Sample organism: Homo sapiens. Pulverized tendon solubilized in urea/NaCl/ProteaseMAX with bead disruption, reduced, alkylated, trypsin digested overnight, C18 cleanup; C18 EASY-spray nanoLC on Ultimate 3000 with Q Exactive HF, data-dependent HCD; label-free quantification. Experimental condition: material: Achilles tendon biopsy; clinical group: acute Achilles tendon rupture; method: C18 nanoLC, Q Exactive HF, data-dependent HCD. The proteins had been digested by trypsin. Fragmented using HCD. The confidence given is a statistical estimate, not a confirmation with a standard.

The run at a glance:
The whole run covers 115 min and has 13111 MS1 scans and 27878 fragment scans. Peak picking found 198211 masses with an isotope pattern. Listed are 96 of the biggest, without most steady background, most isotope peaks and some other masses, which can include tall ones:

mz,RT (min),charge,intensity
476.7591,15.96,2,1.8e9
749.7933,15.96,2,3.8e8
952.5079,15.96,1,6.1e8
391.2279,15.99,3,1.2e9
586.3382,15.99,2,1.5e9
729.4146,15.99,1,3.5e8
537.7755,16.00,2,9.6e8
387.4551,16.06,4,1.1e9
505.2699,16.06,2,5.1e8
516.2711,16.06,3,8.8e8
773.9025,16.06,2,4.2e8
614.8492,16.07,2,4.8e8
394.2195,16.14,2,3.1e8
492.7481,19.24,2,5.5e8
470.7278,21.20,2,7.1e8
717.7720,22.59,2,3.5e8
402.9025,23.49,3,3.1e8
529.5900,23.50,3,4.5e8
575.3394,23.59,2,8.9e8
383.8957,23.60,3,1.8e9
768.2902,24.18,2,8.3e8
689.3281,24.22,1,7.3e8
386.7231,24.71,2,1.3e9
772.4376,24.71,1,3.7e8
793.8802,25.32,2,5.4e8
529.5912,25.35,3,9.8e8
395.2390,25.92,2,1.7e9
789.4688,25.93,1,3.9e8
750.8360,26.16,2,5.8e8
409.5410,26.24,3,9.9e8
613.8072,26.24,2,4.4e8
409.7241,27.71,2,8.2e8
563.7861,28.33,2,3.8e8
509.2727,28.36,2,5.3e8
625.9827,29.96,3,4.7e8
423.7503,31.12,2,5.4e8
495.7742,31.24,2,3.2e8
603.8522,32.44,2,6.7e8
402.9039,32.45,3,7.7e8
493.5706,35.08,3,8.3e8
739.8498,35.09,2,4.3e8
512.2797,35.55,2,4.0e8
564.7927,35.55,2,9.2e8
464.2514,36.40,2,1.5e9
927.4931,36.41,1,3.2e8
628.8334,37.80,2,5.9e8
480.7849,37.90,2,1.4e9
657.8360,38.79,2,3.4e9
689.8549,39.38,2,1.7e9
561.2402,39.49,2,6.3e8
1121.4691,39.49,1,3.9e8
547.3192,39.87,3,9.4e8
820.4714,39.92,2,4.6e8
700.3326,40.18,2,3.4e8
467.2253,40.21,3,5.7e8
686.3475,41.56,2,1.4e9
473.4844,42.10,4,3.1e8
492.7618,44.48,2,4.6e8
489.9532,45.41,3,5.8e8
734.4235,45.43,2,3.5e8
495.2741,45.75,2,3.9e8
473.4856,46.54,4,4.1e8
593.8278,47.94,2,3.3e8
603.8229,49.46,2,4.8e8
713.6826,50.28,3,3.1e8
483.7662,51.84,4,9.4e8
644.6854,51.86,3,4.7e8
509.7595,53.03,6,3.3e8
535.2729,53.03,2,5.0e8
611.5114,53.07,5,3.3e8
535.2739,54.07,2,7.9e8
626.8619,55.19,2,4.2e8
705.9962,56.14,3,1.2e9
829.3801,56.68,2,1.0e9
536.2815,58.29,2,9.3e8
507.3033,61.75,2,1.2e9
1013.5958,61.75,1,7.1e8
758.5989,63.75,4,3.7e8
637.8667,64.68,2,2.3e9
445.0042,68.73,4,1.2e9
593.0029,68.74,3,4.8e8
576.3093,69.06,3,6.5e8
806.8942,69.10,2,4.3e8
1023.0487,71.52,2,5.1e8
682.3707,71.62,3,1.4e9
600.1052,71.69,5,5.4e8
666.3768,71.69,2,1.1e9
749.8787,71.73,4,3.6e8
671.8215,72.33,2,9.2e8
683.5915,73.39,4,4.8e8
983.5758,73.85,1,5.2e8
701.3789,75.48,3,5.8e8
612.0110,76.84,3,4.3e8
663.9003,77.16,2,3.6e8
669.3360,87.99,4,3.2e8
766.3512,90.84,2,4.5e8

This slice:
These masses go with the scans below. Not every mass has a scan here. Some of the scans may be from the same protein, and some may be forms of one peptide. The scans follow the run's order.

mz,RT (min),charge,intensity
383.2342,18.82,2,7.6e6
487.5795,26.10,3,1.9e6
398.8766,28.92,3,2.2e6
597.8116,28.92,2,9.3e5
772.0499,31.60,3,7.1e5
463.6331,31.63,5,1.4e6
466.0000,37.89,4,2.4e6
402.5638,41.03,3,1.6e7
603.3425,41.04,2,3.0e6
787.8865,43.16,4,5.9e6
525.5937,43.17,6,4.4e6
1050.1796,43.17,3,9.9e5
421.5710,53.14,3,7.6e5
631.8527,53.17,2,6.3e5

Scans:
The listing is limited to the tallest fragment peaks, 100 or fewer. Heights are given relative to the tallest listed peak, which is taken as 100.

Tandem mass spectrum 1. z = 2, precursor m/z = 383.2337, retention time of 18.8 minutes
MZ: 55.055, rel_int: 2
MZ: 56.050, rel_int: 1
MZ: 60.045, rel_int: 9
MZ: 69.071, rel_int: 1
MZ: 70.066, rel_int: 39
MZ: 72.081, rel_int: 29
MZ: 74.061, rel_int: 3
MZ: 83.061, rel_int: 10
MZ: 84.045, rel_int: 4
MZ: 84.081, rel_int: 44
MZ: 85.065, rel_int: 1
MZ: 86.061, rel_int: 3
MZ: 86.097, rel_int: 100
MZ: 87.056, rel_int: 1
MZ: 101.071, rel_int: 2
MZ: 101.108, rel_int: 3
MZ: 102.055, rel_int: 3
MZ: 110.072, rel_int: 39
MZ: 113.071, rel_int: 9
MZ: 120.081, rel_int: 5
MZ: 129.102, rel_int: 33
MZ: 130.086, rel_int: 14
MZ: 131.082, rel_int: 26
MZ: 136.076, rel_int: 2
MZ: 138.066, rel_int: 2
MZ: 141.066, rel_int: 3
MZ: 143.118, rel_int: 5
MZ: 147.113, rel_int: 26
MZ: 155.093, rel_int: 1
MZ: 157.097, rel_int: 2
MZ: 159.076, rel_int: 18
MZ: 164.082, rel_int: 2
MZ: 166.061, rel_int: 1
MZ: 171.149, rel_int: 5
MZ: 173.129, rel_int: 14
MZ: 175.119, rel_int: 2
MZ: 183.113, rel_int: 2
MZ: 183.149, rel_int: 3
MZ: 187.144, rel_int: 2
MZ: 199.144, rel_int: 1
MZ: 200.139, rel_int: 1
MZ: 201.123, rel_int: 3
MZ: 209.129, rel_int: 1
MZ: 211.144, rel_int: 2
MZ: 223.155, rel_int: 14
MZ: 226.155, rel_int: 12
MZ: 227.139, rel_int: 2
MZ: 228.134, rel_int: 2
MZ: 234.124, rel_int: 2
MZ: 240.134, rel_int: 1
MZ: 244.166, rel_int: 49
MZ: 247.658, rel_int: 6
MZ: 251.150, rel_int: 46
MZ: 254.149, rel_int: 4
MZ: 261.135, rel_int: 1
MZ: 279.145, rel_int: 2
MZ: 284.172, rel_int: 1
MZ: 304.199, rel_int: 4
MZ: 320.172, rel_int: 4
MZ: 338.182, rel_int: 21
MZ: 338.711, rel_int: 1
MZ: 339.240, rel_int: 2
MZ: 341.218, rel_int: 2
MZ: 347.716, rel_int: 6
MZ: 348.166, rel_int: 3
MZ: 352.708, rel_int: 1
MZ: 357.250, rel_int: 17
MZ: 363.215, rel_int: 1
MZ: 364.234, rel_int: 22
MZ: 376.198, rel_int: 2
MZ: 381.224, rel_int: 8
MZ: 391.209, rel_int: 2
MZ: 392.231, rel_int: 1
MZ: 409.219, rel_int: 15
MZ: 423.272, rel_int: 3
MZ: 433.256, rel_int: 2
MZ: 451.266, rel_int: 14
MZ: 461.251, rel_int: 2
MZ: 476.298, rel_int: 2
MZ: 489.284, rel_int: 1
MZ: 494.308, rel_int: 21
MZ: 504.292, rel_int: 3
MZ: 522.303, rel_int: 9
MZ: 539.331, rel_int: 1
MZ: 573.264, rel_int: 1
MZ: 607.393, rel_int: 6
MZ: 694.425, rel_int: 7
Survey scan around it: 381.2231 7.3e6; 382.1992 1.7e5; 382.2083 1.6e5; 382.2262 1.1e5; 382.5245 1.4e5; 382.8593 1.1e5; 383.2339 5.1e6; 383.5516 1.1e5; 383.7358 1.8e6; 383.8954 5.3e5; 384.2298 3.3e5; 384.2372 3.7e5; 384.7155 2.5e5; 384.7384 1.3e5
Peak assignments:
* 147.11 = y_1 +K
* 244.17 = y_2 +P
* 357.25 = y_3 +L
* 494.31 = y_4 +H
* 247.66 = y_4²⁺
* 607.39 = y_5 +L
* 304.20 = y_5²⁺
* 694.43 = y_6 +S
* 347.72 = y_6²⁺
* 159.08 = b_2 +AS
* 409.22 = b_4 +LH
* 522.30 = b_5 +L
* 129.10 = y_1-H2O
* 130.09 = y_1-NH3
* 226.16 = y_2-H2O
* 227.14 = y_2-NH3
* 339.24 = y_3-H2O
* 476.30 = y_4-H2O
* 338.71 = y_6-H2O²⁺
* 141.07 = b_2-H2O
* 254.15 = b_3-H2O
* 391.21 = b_4-H2O
* 504.29 = b_5-H2O
* 131.08 = a_2
* 381.22 = a_4
* 173.13 = int SL-CO
* 183.11 = int SL-H2O
* 183.15 = int LP-CO
* 201.12 = int SL
* 211.14 = int LP
* 223.16 = int LH-CO
* 251.15 = int LH
* 320.17 = int SLH-H2O
* 338.18 = int SLH
* 364.23 = int LHL
* 451.27 = int SLHL
* 60.05 = immonium S
* 70.07 = immonium P
* 84.08 = immonium K-NH3
* 86.10 = immonium L/I
* 101.11 = immonium K
* 110.07 = immonium H
Potential peptides:
#1 ASLHLPK - 99%
Protein: Alpha-1-antitrypsin (SERPINA1, P01009)

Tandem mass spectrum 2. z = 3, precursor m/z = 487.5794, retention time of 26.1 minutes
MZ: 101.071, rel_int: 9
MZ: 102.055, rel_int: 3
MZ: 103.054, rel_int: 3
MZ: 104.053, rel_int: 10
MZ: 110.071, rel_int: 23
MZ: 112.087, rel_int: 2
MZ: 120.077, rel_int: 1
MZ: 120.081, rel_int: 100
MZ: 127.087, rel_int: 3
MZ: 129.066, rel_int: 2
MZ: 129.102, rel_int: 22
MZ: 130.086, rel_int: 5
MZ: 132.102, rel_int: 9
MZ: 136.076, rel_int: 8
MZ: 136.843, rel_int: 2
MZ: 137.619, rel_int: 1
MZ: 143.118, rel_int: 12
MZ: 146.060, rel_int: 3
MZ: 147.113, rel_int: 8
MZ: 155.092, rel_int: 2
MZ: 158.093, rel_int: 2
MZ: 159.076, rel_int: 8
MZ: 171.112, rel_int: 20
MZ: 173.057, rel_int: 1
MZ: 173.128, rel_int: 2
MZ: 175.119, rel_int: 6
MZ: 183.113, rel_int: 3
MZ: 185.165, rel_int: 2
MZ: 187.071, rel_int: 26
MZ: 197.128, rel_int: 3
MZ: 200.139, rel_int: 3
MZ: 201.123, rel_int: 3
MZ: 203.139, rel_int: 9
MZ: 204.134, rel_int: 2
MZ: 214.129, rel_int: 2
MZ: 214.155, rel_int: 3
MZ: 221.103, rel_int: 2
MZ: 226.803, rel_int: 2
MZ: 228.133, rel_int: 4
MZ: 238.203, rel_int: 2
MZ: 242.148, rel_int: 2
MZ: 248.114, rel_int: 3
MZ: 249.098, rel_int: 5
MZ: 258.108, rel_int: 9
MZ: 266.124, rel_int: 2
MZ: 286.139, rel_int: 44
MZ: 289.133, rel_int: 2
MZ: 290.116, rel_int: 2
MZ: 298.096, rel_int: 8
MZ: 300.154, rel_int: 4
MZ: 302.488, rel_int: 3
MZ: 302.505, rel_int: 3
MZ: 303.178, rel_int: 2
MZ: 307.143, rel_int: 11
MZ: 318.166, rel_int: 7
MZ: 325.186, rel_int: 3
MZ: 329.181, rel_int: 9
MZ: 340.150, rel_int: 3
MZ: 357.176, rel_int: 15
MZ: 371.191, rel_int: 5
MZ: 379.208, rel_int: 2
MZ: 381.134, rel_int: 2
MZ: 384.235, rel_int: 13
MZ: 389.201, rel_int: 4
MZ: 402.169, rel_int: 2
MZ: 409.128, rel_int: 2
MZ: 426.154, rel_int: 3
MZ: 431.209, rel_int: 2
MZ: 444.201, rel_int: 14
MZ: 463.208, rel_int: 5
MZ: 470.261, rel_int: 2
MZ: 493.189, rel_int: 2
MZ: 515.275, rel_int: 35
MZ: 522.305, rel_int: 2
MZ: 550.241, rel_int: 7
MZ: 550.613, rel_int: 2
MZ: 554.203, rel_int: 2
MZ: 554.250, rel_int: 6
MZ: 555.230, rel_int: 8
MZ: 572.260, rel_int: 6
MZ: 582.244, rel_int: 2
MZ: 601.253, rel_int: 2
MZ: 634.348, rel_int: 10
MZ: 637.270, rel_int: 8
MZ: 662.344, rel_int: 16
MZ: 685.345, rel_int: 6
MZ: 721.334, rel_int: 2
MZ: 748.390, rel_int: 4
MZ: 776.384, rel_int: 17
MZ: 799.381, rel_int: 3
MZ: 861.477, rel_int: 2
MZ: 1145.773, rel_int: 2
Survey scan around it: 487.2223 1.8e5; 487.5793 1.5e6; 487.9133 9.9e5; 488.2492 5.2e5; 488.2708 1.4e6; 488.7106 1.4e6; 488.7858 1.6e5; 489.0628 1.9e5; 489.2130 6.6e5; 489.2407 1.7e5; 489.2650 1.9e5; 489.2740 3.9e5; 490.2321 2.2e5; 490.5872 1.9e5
Peak assignments:
* 147.11 = y_1 +K
* 307.14 = y_2 +C(cam)
* 444.20 = y_3 +H
* 572.26 = y_4 +Q
* 685.35 = y_5 +I
* 799.38 = y_6 +N
* 214.13 = b_1 +(cam)-R
* 384.24 = b_3 +LG
* 515.28 = b_4 +M
* 662.34 = b_5 +F
* 776.38 = b_6 +N
* 129.10 = y_1-H2O
* 130.09 = y_1-NH3
* 289.13 = y_2-H2O
* 290.12 = y_2-NH3
* 554.25 = y_4-H2O
* 555.23 = y_4-NH3
* 634.35 = a_5
* 748.39 = a_6
* 143.12 = int LG-CO
* 171.11 = int LG
* 200.14 = int NI-CO
* 214.16 = int IQ-CO
* 228.13 = int NI
* 242.15 = int IQ
* 266.12 = int QH
* 298.10 = int HC(cam)
* 379.21 = int IQH
* 426.15 = int QHC(cam)
* 101.07 = immonium Q
* 104.05 = immonium M
* 110.07 = immonium H
* 112.09 = immonium R-NH3
* 120.08 = immonium F
Potential peptides:
#1 (cam)-RLGMFNIQHC(cam)K - 85%
Protein: Alpha-1-antitrypsin (SERPINA1, P01009)

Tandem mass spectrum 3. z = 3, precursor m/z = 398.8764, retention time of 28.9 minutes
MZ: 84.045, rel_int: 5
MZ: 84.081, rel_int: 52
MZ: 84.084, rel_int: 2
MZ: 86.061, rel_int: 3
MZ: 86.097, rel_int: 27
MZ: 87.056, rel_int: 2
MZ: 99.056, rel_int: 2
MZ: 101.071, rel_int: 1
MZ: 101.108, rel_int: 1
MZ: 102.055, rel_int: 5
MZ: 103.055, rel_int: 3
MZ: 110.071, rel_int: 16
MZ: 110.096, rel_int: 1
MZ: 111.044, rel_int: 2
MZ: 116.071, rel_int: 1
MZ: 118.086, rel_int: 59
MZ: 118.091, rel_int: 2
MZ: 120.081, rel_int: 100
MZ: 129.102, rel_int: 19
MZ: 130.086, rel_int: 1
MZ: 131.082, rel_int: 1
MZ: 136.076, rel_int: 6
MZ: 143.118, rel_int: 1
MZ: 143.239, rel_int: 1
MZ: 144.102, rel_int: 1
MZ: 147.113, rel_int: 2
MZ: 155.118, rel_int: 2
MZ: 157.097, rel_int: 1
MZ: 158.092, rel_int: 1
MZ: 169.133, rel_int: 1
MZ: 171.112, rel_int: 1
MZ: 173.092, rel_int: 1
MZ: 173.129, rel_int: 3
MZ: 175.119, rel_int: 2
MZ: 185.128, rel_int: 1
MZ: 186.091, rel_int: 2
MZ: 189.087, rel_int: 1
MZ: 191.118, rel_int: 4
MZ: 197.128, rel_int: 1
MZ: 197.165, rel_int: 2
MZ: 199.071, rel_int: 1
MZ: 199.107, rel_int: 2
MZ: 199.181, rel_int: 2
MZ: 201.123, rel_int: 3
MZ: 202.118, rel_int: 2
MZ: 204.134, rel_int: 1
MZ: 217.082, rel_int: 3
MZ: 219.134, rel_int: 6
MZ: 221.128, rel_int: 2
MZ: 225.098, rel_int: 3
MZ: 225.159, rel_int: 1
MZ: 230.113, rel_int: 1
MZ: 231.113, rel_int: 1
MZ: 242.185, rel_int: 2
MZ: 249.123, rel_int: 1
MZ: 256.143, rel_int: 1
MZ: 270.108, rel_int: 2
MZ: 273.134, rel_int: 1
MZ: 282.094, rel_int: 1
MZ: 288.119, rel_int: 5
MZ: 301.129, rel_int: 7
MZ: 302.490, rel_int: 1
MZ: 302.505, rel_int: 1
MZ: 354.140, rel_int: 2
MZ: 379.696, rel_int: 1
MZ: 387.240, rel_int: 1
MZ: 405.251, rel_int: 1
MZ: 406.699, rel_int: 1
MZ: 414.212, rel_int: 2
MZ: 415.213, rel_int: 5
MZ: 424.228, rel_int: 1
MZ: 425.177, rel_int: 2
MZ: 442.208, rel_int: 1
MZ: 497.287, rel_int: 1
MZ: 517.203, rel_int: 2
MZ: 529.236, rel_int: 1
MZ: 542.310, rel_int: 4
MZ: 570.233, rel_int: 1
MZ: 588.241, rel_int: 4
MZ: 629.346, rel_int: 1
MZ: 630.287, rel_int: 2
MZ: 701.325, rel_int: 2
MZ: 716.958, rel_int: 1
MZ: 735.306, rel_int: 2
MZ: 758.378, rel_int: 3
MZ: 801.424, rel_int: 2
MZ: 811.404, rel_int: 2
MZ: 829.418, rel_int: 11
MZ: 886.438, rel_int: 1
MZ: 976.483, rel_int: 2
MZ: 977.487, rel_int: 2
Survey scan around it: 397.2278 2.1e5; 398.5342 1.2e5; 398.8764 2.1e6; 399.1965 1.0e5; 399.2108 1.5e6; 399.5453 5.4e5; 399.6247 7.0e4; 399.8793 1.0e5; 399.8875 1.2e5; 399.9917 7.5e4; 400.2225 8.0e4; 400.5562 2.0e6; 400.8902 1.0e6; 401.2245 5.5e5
Peak assignments:
* 118.09 = y_1 +V
* 219.13 = y_2 +T
* 242.19 = b_2 +KL
* 405.25 = b_3 +Y
* 542.31 = b_4 +H
* 629.35 = b_5 +S
* 758.38 = b_6 +E
* 379.70 = b_6²⁺
* 829.42 = b_7 +A
* 415.21 = b_7²⁺
* 976.48 = b_8 +F
* 201.12 = y_2-H2O
* 225.16 = b_2-NH3
* 387.24 = b_3-H2O
* 811.40 = b_7-H2O
* 406.70 = b_7-NH3²⁺
* 101.11 = a_1
* 801.42 = a_7
* 189.09 = int SE-CO
* 199.07 = int SE-H2O
* 217.08 = int SE
* 221.13 = int FT-CO
* 225.10 = int HS
* 231.11 = int FT-H2O
* 249.12 = int FT
* 270.11 = int SEA-H2O
* 273.13 = int YH-CO
* 288.12 = int SEA
* 301.13 = int YH
* 354.14 = int HSE
* 414.21 = int LYH
* 425.18 = int HSEA
* 517.20 = int YHSE
* 84.05 = immonium E-H2O
* 84.08 = immonium K-NH3
* 86.10 = immonium L/I
* 102.06 = immonium E
* 110.07 = immonium H
* 120.08 = immonium F
* 136.08 = immonium Y
Potential peptides:
#1 KLYHSEAFTV - 99%
Protein: Alpha-1-antitrypsin (SERPINA1, P01009)

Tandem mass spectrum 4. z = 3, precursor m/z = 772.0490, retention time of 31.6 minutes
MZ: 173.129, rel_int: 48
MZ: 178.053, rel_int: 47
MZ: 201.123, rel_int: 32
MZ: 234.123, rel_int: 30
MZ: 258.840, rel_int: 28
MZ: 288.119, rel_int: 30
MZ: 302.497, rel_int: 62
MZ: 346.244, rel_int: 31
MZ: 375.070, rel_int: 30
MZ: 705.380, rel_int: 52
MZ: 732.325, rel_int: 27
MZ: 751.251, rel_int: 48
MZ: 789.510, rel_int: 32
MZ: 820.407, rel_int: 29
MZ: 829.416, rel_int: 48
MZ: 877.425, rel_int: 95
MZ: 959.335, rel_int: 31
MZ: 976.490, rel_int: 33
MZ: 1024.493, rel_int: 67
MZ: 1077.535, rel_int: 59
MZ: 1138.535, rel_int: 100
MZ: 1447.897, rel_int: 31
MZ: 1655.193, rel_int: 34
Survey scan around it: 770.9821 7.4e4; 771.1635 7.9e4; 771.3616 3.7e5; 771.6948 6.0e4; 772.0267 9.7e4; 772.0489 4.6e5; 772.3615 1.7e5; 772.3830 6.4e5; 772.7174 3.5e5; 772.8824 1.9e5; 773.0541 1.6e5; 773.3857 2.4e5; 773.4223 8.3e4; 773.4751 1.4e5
Peak assignments:
* 346.24 = y_3 +AKK
* 705.38 = y_6 +TEE
* 820.41 = y_7 +D
* 877.43 = y_8 +G
* 1024.49 = y_9 +F
* 1138.54 = y_10 +N
* 829.42 = b_7
* 976.49 = b_8 +F
* 1077.54 = b_9 +T
* 173.13 = int TV-CO
* 201.12 = int TV
* 288.12 = int SEA
Potential peptides:
#1 KLYHSEAFTVNFGDTEEAKK - 90%
Protein: Alpha-1-antitrypsin (SERPINA1, P01009)

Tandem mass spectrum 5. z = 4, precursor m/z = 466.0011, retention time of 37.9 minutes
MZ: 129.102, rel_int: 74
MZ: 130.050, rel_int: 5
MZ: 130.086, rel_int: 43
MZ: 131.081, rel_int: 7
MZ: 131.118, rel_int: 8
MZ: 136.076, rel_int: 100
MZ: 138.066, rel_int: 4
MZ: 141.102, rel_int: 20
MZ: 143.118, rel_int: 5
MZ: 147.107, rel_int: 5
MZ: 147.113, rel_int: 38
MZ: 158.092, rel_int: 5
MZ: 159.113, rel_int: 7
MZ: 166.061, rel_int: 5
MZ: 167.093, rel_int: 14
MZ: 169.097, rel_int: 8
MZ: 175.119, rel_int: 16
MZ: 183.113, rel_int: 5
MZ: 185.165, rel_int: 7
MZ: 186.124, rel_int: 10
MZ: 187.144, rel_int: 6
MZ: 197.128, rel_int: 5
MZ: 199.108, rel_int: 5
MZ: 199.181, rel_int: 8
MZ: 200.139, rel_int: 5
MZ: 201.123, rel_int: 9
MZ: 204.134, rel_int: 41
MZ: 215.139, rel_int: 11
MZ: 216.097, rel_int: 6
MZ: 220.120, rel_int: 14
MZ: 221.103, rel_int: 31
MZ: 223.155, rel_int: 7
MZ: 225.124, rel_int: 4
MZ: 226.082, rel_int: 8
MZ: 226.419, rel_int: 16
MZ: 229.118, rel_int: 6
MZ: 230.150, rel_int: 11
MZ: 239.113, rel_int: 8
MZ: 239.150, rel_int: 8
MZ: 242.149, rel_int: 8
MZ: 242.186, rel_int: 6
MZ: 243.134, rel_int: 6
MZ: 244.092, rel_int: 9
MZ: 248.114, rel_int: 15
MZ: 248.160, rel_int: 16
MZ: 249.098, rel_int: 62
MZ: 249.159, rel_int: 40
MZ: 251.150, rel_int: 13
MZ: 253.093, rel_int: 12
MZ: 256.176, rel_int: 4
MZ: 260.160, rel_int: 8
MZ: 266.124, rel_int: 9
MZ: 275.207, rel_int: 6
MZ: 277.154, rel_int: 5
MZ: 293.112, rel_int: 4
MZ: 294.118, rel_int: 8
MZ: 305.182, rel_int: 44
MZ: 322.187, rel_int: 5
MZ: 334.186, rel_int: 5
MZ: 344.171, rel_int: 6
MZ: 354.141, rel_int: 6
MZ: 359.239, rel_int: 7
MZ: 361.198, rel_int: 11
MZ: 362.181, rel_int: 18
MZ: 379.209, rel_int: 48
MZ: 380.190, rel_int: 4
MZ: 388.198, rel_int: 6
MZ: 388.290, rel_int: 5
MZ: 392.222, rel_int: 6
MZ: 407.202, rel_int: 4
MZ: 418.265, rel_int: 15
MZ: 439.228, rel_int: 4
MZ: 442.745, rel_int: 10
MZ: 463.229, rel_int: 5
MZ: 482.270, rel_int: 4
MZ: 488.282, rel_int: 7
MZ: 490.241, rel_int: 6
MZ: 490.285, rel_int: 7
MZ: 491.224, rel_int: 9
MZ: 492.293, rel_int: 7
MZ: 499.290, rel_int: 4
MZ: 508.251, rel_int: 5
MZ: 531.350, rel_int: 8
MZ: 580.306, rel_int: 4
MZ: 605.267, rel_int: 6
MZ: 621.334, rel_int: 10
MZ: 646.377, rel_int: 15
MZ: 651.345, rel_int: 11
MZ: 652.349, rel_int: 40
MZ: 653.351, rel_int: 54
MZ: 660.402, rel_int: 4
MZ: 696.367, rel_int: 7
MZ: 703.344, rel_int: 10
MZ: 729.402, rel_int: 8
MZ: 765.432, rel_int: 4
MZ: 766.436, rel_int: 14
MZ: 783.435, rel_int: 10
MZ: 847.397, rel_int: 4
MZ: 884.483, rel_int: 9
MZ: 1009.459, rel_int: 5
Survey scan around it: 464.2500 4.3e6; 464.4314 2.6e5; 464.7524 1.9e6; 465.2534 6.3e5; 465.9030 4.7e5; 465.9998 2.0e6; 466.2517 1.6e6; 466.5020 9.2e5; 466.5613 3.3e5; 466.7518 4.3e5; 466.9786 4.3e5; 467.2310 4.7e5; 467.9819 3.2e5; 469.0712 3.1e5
Peak assignments: no assignments
Potential peptides: no reliable match

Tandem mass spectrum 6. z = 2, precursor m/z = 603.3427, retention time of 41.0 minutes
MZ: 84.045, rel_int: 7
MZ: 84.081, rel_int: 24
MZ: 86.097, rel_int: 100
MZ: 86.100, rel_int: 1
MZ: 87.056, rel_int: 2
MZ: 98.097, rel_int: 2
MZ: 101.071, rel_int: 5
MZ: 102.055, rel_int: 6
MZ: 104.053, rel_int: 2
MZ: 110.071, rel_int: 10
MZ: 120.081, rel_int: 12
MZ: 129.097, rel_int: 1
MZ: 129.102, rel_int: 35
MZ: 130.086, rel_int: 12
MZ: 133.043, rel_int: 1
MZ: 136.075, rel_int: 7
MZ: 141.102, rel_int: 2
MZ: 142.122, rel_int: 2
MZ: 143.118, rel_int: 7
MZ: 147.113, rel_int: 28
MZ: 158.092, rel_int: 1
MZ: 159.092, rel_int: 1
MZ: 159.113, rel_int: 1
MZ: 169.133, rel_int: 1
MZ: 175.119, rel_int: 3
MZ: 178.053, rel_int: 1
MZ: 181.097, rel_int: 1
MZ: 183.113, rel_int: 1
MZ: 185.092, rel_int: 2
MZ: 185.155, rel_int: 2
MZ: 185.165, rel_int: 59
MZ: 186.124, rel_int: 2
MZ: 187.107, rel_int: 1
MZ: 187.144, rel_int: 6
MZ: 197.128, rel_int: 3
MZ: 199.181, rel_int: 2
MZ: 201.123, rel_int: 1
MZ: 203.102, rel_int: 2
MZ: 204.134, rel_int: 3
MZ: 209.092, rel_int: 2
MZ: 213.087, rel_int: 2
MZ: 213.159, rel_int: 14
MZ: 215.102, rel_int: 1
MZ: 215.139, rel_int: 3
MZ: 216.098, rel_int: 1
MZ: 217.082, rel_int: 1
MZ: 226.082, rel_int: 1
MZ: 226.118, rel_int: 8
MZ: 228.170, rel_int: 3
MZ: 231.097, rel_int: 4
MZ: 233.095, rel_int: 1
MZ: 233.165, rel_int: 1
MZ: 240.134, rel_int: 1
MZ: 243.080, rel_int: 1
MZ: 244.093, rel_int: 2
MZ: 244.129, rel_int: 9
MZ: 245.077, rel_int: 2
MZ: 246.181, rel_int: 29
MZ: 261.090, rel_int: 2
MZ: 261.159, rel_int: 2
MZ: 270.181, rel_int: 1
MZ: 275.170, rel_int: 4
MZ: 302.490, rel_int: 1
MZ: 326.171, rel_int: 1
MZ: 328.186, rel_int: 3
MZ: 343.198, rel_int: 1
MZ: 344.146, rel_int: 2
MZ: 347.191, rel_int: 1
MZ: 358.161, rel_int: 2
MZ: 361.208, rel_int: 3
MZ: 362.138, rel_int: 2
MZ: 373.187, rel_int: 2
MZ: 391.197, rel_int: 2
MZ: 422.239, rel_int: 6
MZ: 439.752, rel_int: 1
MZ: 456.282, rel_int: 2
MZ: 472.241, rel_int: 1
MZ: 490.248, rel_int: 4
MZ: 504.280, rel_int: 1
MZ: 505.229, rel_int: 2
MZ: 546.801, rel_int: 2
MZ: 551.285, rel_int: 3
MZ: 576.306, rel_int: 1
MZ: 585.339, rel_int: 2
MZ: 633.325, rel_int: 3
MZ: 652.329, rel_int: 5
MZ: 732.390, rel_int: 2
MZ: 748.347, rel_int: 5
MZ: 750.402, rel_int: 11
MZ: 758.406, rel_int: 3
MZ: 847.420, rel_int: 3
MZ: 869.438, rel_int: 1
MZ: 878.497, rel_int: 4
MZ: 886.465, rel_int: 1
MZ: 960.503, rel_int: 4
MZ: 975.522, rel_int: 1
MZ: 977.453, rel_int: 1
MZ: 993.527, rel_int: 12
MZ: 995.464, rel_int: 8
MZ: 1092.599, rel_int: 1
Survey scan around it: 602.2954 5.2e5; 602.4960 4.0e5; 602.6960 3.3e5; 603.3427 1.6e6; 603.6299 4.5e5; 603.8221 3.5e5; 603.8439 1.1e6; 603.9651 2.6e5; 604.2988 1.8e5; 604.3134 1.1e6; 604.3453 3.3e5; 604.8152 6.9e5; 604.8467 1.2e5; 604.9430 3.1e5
Peak assignments:
* 147.11 = y_1 +K
* 246.18 = y_2 +V
* 361.21 = y_3 +D
* 490.25 = y_4 +E
* 750.40 = y_6 +FL
* 878.50 = y_7 +K
* 439.75 = y_7²⁺
* 993.53 = y_8 +D
* 1092.60 = y_9 +V
* 546.80 = y_9²⁺
* 213.16 = b_2 +LV
* 328.19 = b_3 +D
* 456.28 = b_4 +K
* 960.50 = b_8
* 129.10 = y_1-H2O
* 130.09 = y_1-NH3
* 228.17 = y_2-H2O
* 343.20 = y_3-H2O
* 472.24 = y_4-H2O
* 732.39 = y_6-H2O
* 975.52 = y_8-H2O
* 585.34 = b_5-H2O
* 185.17 = a_2
* 187.11 = int VD-CO
* 215.10 = int VD
* 217.08 = int ED-CO
* 233.17 = int FL-CO
* 244.13 = int DK
* 245.08 = int ED
* 261.16 = int FL
* 344.15 = int EDV
* 358.16 = int LED
* 391.20 = int DKF
* 504.28 = int DKFL
* 505.23 = int FLED
* 84.05 = immonium E-H2O
* 84.08 = immonium K-NH3
* 86.10 = immonium L/I
* 102.06 = immonium E
* 120.08 = immonium F
Potential peptides:
#1 LVDKFLEDVK - 99%
Protein: Alpha-1-antitrypsin (SERPINA1, P01009)

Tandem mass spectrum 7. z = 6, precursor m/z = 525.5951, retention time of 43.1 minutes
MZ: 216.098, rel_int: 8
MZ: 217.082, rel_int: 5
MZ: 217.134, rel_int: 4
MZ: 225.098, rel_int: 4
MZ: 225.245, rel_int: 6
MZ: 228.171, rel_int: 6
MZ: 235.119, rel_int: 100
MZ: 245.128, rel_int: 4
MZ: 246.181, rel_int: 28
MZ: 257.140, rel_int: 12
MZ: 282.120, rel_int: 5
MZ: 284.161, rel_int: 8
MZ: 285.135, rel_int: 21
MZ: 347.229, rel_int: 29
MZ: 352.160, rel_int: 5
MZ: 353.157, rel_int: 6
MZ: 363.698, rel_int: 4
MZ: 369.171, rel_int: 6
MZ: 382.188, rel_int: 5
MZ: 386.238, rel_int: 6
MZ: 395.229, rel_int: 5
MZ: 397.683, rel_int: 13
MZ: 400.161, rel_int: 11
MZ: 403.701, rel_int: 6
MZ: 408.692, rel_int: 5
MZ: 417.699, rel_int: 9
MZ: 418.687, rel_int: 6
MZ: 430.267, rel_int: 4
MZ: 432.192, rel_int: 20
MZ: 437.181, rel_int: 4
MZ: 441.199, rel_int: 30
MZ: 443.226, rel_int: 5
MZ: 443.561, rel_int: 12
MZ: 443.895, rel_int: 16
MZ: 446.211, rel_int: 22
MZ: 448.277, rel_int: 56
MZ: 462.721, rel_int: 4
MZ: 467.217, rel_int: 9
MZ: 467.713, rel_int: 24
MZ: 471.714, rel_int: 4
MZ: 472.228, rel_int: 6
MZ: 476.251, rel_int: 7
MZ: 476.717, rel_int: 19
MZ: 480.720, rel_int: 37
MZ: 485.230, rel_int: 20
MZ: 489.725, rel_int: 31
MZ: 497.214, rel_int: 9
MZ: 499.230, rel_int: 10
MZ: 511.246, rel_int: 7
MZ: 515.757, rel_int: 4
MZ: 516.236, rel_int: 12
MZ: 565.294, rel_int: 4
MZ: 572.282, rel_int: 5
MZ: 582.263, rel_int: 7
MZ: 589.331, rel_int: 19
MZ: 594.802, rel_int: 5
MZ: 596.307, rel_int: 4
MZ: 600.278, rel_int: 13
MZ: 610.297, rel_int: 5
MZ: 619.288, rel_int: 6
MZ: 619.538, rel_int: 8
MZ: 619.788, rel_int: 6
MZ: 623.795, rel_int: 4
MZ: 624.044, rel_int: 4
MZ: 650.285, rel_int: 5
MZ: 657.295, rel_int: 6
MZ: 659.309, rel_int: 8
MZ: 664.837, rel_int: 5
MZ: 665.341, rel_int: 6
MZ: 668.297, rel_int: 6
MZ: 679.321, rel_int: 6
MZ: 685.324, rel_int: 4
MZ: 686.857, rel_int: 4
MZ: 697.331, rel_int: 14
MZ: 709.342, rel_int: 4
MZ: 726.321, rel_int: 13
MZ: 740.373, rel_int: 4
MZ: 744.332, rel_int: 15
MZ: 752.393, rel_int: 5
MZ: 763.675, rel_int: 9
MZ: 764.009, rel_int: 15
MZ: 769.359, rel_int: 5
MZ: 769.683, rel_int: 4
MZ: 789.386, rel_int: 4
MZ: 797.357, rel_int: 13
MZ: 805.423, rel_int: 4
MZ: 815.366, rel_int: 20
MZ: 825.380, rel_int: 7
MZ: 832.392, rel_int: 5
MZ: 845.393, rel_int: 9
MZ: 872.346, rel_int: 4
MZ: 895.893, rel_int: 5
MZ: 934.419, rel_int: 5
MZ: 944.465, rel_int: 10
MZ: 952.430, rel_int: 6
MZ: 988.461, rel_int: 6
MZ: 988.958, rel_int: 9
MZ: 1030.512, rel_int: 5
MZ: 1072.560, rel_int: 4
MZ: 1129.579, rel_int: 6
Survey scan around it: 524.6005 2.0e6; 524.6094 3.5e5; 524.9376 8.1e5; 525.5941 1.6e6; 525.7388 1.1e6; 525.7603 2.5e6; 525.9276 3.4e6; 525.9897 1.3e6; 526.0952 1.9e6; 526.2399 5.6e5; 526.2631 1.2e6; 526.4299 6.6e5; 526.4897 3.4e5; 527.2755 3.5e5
Peak assignments:
* 246.18 = y_2 +VK
* 347.23 = y_3 +T
* 448.28 = y_4 +T
* 1030.51 = b_8
* 515.76 = b_8²⁺
* 1129.58 = b_9 +V
* 565.29 = b_9²⁺
* 686.86 = b_11²⁺ +KD
* 988.46 = b_16²⁺
* 659.31 = b_16³⁺
* 825.38 = b_20³⁺
* 228.17 = y_2-H2O
* 430.27 = y_4-H2O
* 988.96 = b_16²⁺ iso1
Potential peptides:
#1 GKWERPFEVKDTEEEDFHVDQVTTVK - 90%
Protein: Alpha-1-antitrypsin (SERPINA1, P01009)

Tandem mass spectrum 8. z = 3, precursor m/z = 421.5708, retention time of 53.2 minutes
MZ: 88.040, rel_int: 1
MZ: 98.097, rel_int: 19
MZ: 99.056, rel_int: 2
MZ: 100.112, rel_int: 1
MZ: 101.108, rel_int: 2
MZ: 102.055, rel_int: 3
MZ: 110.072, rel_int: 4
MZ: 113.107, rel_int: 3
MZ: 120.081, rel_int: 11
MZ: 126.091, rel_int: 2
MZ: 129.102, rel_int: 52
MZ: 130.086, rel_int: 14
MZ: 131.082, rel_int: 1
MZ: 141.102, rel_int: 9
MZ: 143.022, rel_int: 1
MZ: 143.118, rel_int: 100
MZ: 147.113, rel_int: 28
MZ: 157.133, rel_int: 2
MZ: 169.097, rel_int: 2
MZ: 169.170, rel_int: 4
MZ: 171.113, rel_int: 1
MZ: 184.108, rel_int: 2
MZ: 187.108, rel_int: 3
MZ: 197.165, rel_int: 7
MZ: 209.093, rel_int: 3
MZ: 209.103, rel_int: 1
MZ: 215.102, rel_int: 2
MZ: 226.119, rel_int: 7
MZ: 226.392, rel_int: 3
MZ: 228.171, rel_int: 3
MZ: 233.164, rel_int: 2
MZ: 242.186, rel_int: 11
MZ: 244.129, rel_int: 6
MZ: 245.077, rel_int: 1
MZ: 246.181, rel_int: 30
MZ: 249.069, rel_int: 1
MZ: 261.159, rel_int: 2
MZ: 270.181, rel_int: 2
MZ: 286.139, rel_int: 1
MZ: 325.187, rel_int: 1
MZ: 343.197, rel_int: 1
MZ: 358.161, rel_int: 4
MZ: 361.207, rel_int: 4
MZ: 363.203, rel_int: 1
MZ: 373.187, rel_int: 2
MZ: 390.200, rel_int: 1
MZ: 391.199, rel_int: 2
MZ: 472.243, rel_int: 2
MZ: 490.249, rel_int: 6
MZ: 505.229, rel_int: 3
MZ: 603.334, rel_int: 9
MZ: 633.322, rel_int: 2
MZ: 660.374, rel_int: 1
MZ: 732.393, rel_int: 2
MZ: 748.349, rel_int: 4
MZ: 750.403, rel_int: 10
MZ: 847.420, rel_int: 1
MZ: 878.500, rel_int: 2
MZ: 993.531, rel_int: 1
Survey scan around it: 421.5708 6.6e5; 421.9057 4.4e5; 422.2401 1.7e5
Relative to scan 6, the neutral mass is about 57.02 Da heavier. The peaks in common include scan 6's y_1, y_2, y_3, y_4, y_6, y_7 and y_8. Shifted by that mass: that scan's b_2 to 270.18.
Peak assignments:
* 147.11 = y_1 +K
* 246.18 = y_2 +V
* 361.21 = y_3 +D
* 490.25 = y_4 +E
* 603.33 = y_5 +L
* 750.40 = y_6 +F
* 878.50 = y_7 +K
* 993.53 = y_8 +D
* 171.11 = b_1 +(cam)-L
* 270.18 = b_2 +V
* 660.37 = b_5 +DKF
* 129.10 = y_1-H2O
* 130.09 = y_1-NH3
* 228.17 = y_2-H2O
* 343.20 = y_3-H2O
* 472.24 = y_4-H2O
* 732.39 = y_6-H2O
* 143.12 = a_1
* 242.19 = a_2
* 187.11 = int VD-CO
* 215.10 = int VD
* 233.16 = int FL-CO
* 244.13 = int DK
* 245.08 = int ED
* 261.16 = int FL
* 358.16 = int LED
* 390.20 = int FLE
* 391.20 = int DKF
* 505.23 = int FLED
* 88.04 = immonium D
* 101.11 = immonium K
* 102.06 = immonium E
* 120.08 = immonium F
Potential peptides:
#1 (cam)-LVDKFLEDVK - 90%
Protein: Alpha-1-antitrypsin (SERPINA1, P01009)

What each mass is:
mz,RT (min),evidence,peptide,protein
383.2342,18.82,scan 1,ASLHLPK,SERPINA1
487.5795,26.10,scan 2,(cam)-RLGMFNIQHC(cam)K,SERPINA1
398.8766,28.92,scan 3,KLYHSEAFTV,SERPINA1
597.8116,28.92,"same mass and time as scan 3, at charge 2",KLYHSEAFTV,SERPINA1
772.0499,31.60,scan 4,KLYHSEAFTVNFGDTEEAKK,SERPINA1
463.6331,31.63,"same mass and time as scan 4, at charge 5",KLYHSEAFTVNFGDTEEAKK,SERPINA1
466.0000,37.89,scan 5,no label,-
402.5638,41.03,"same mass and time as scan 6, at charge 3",LVDKFLEDVK,SERPINA1
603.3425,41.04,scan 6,LVDKFLEDVK,SERPINA1
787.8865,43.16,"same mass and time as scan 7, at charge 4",GKWERPFEVKDTEEEDFHVDQVTTVK,SERPINA1
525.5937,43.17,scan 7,GKWERPFEVKDTEEEDFHVDQVTTVK,SERPINA1
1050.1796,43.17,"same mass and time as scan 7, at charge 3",GKWERPFEVKDTEEEDFHVDQVTTVK,SERPINA1
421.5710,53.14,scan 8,(cam)-LVDKFLEDVK,SERPINA1
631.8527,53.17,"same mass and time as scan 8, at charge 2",(cam)-LVDKFLEDVK,SERPINA1

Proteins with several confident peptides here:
- Scans 1, 2, 3, 4, 6, 7 and 8: 6 peptides of Alpha-1-antitrypsin (SERPINA1, P01009). These scans cover residues 150-179, 216-241, 247-257 and 308-314 of its 418 residues.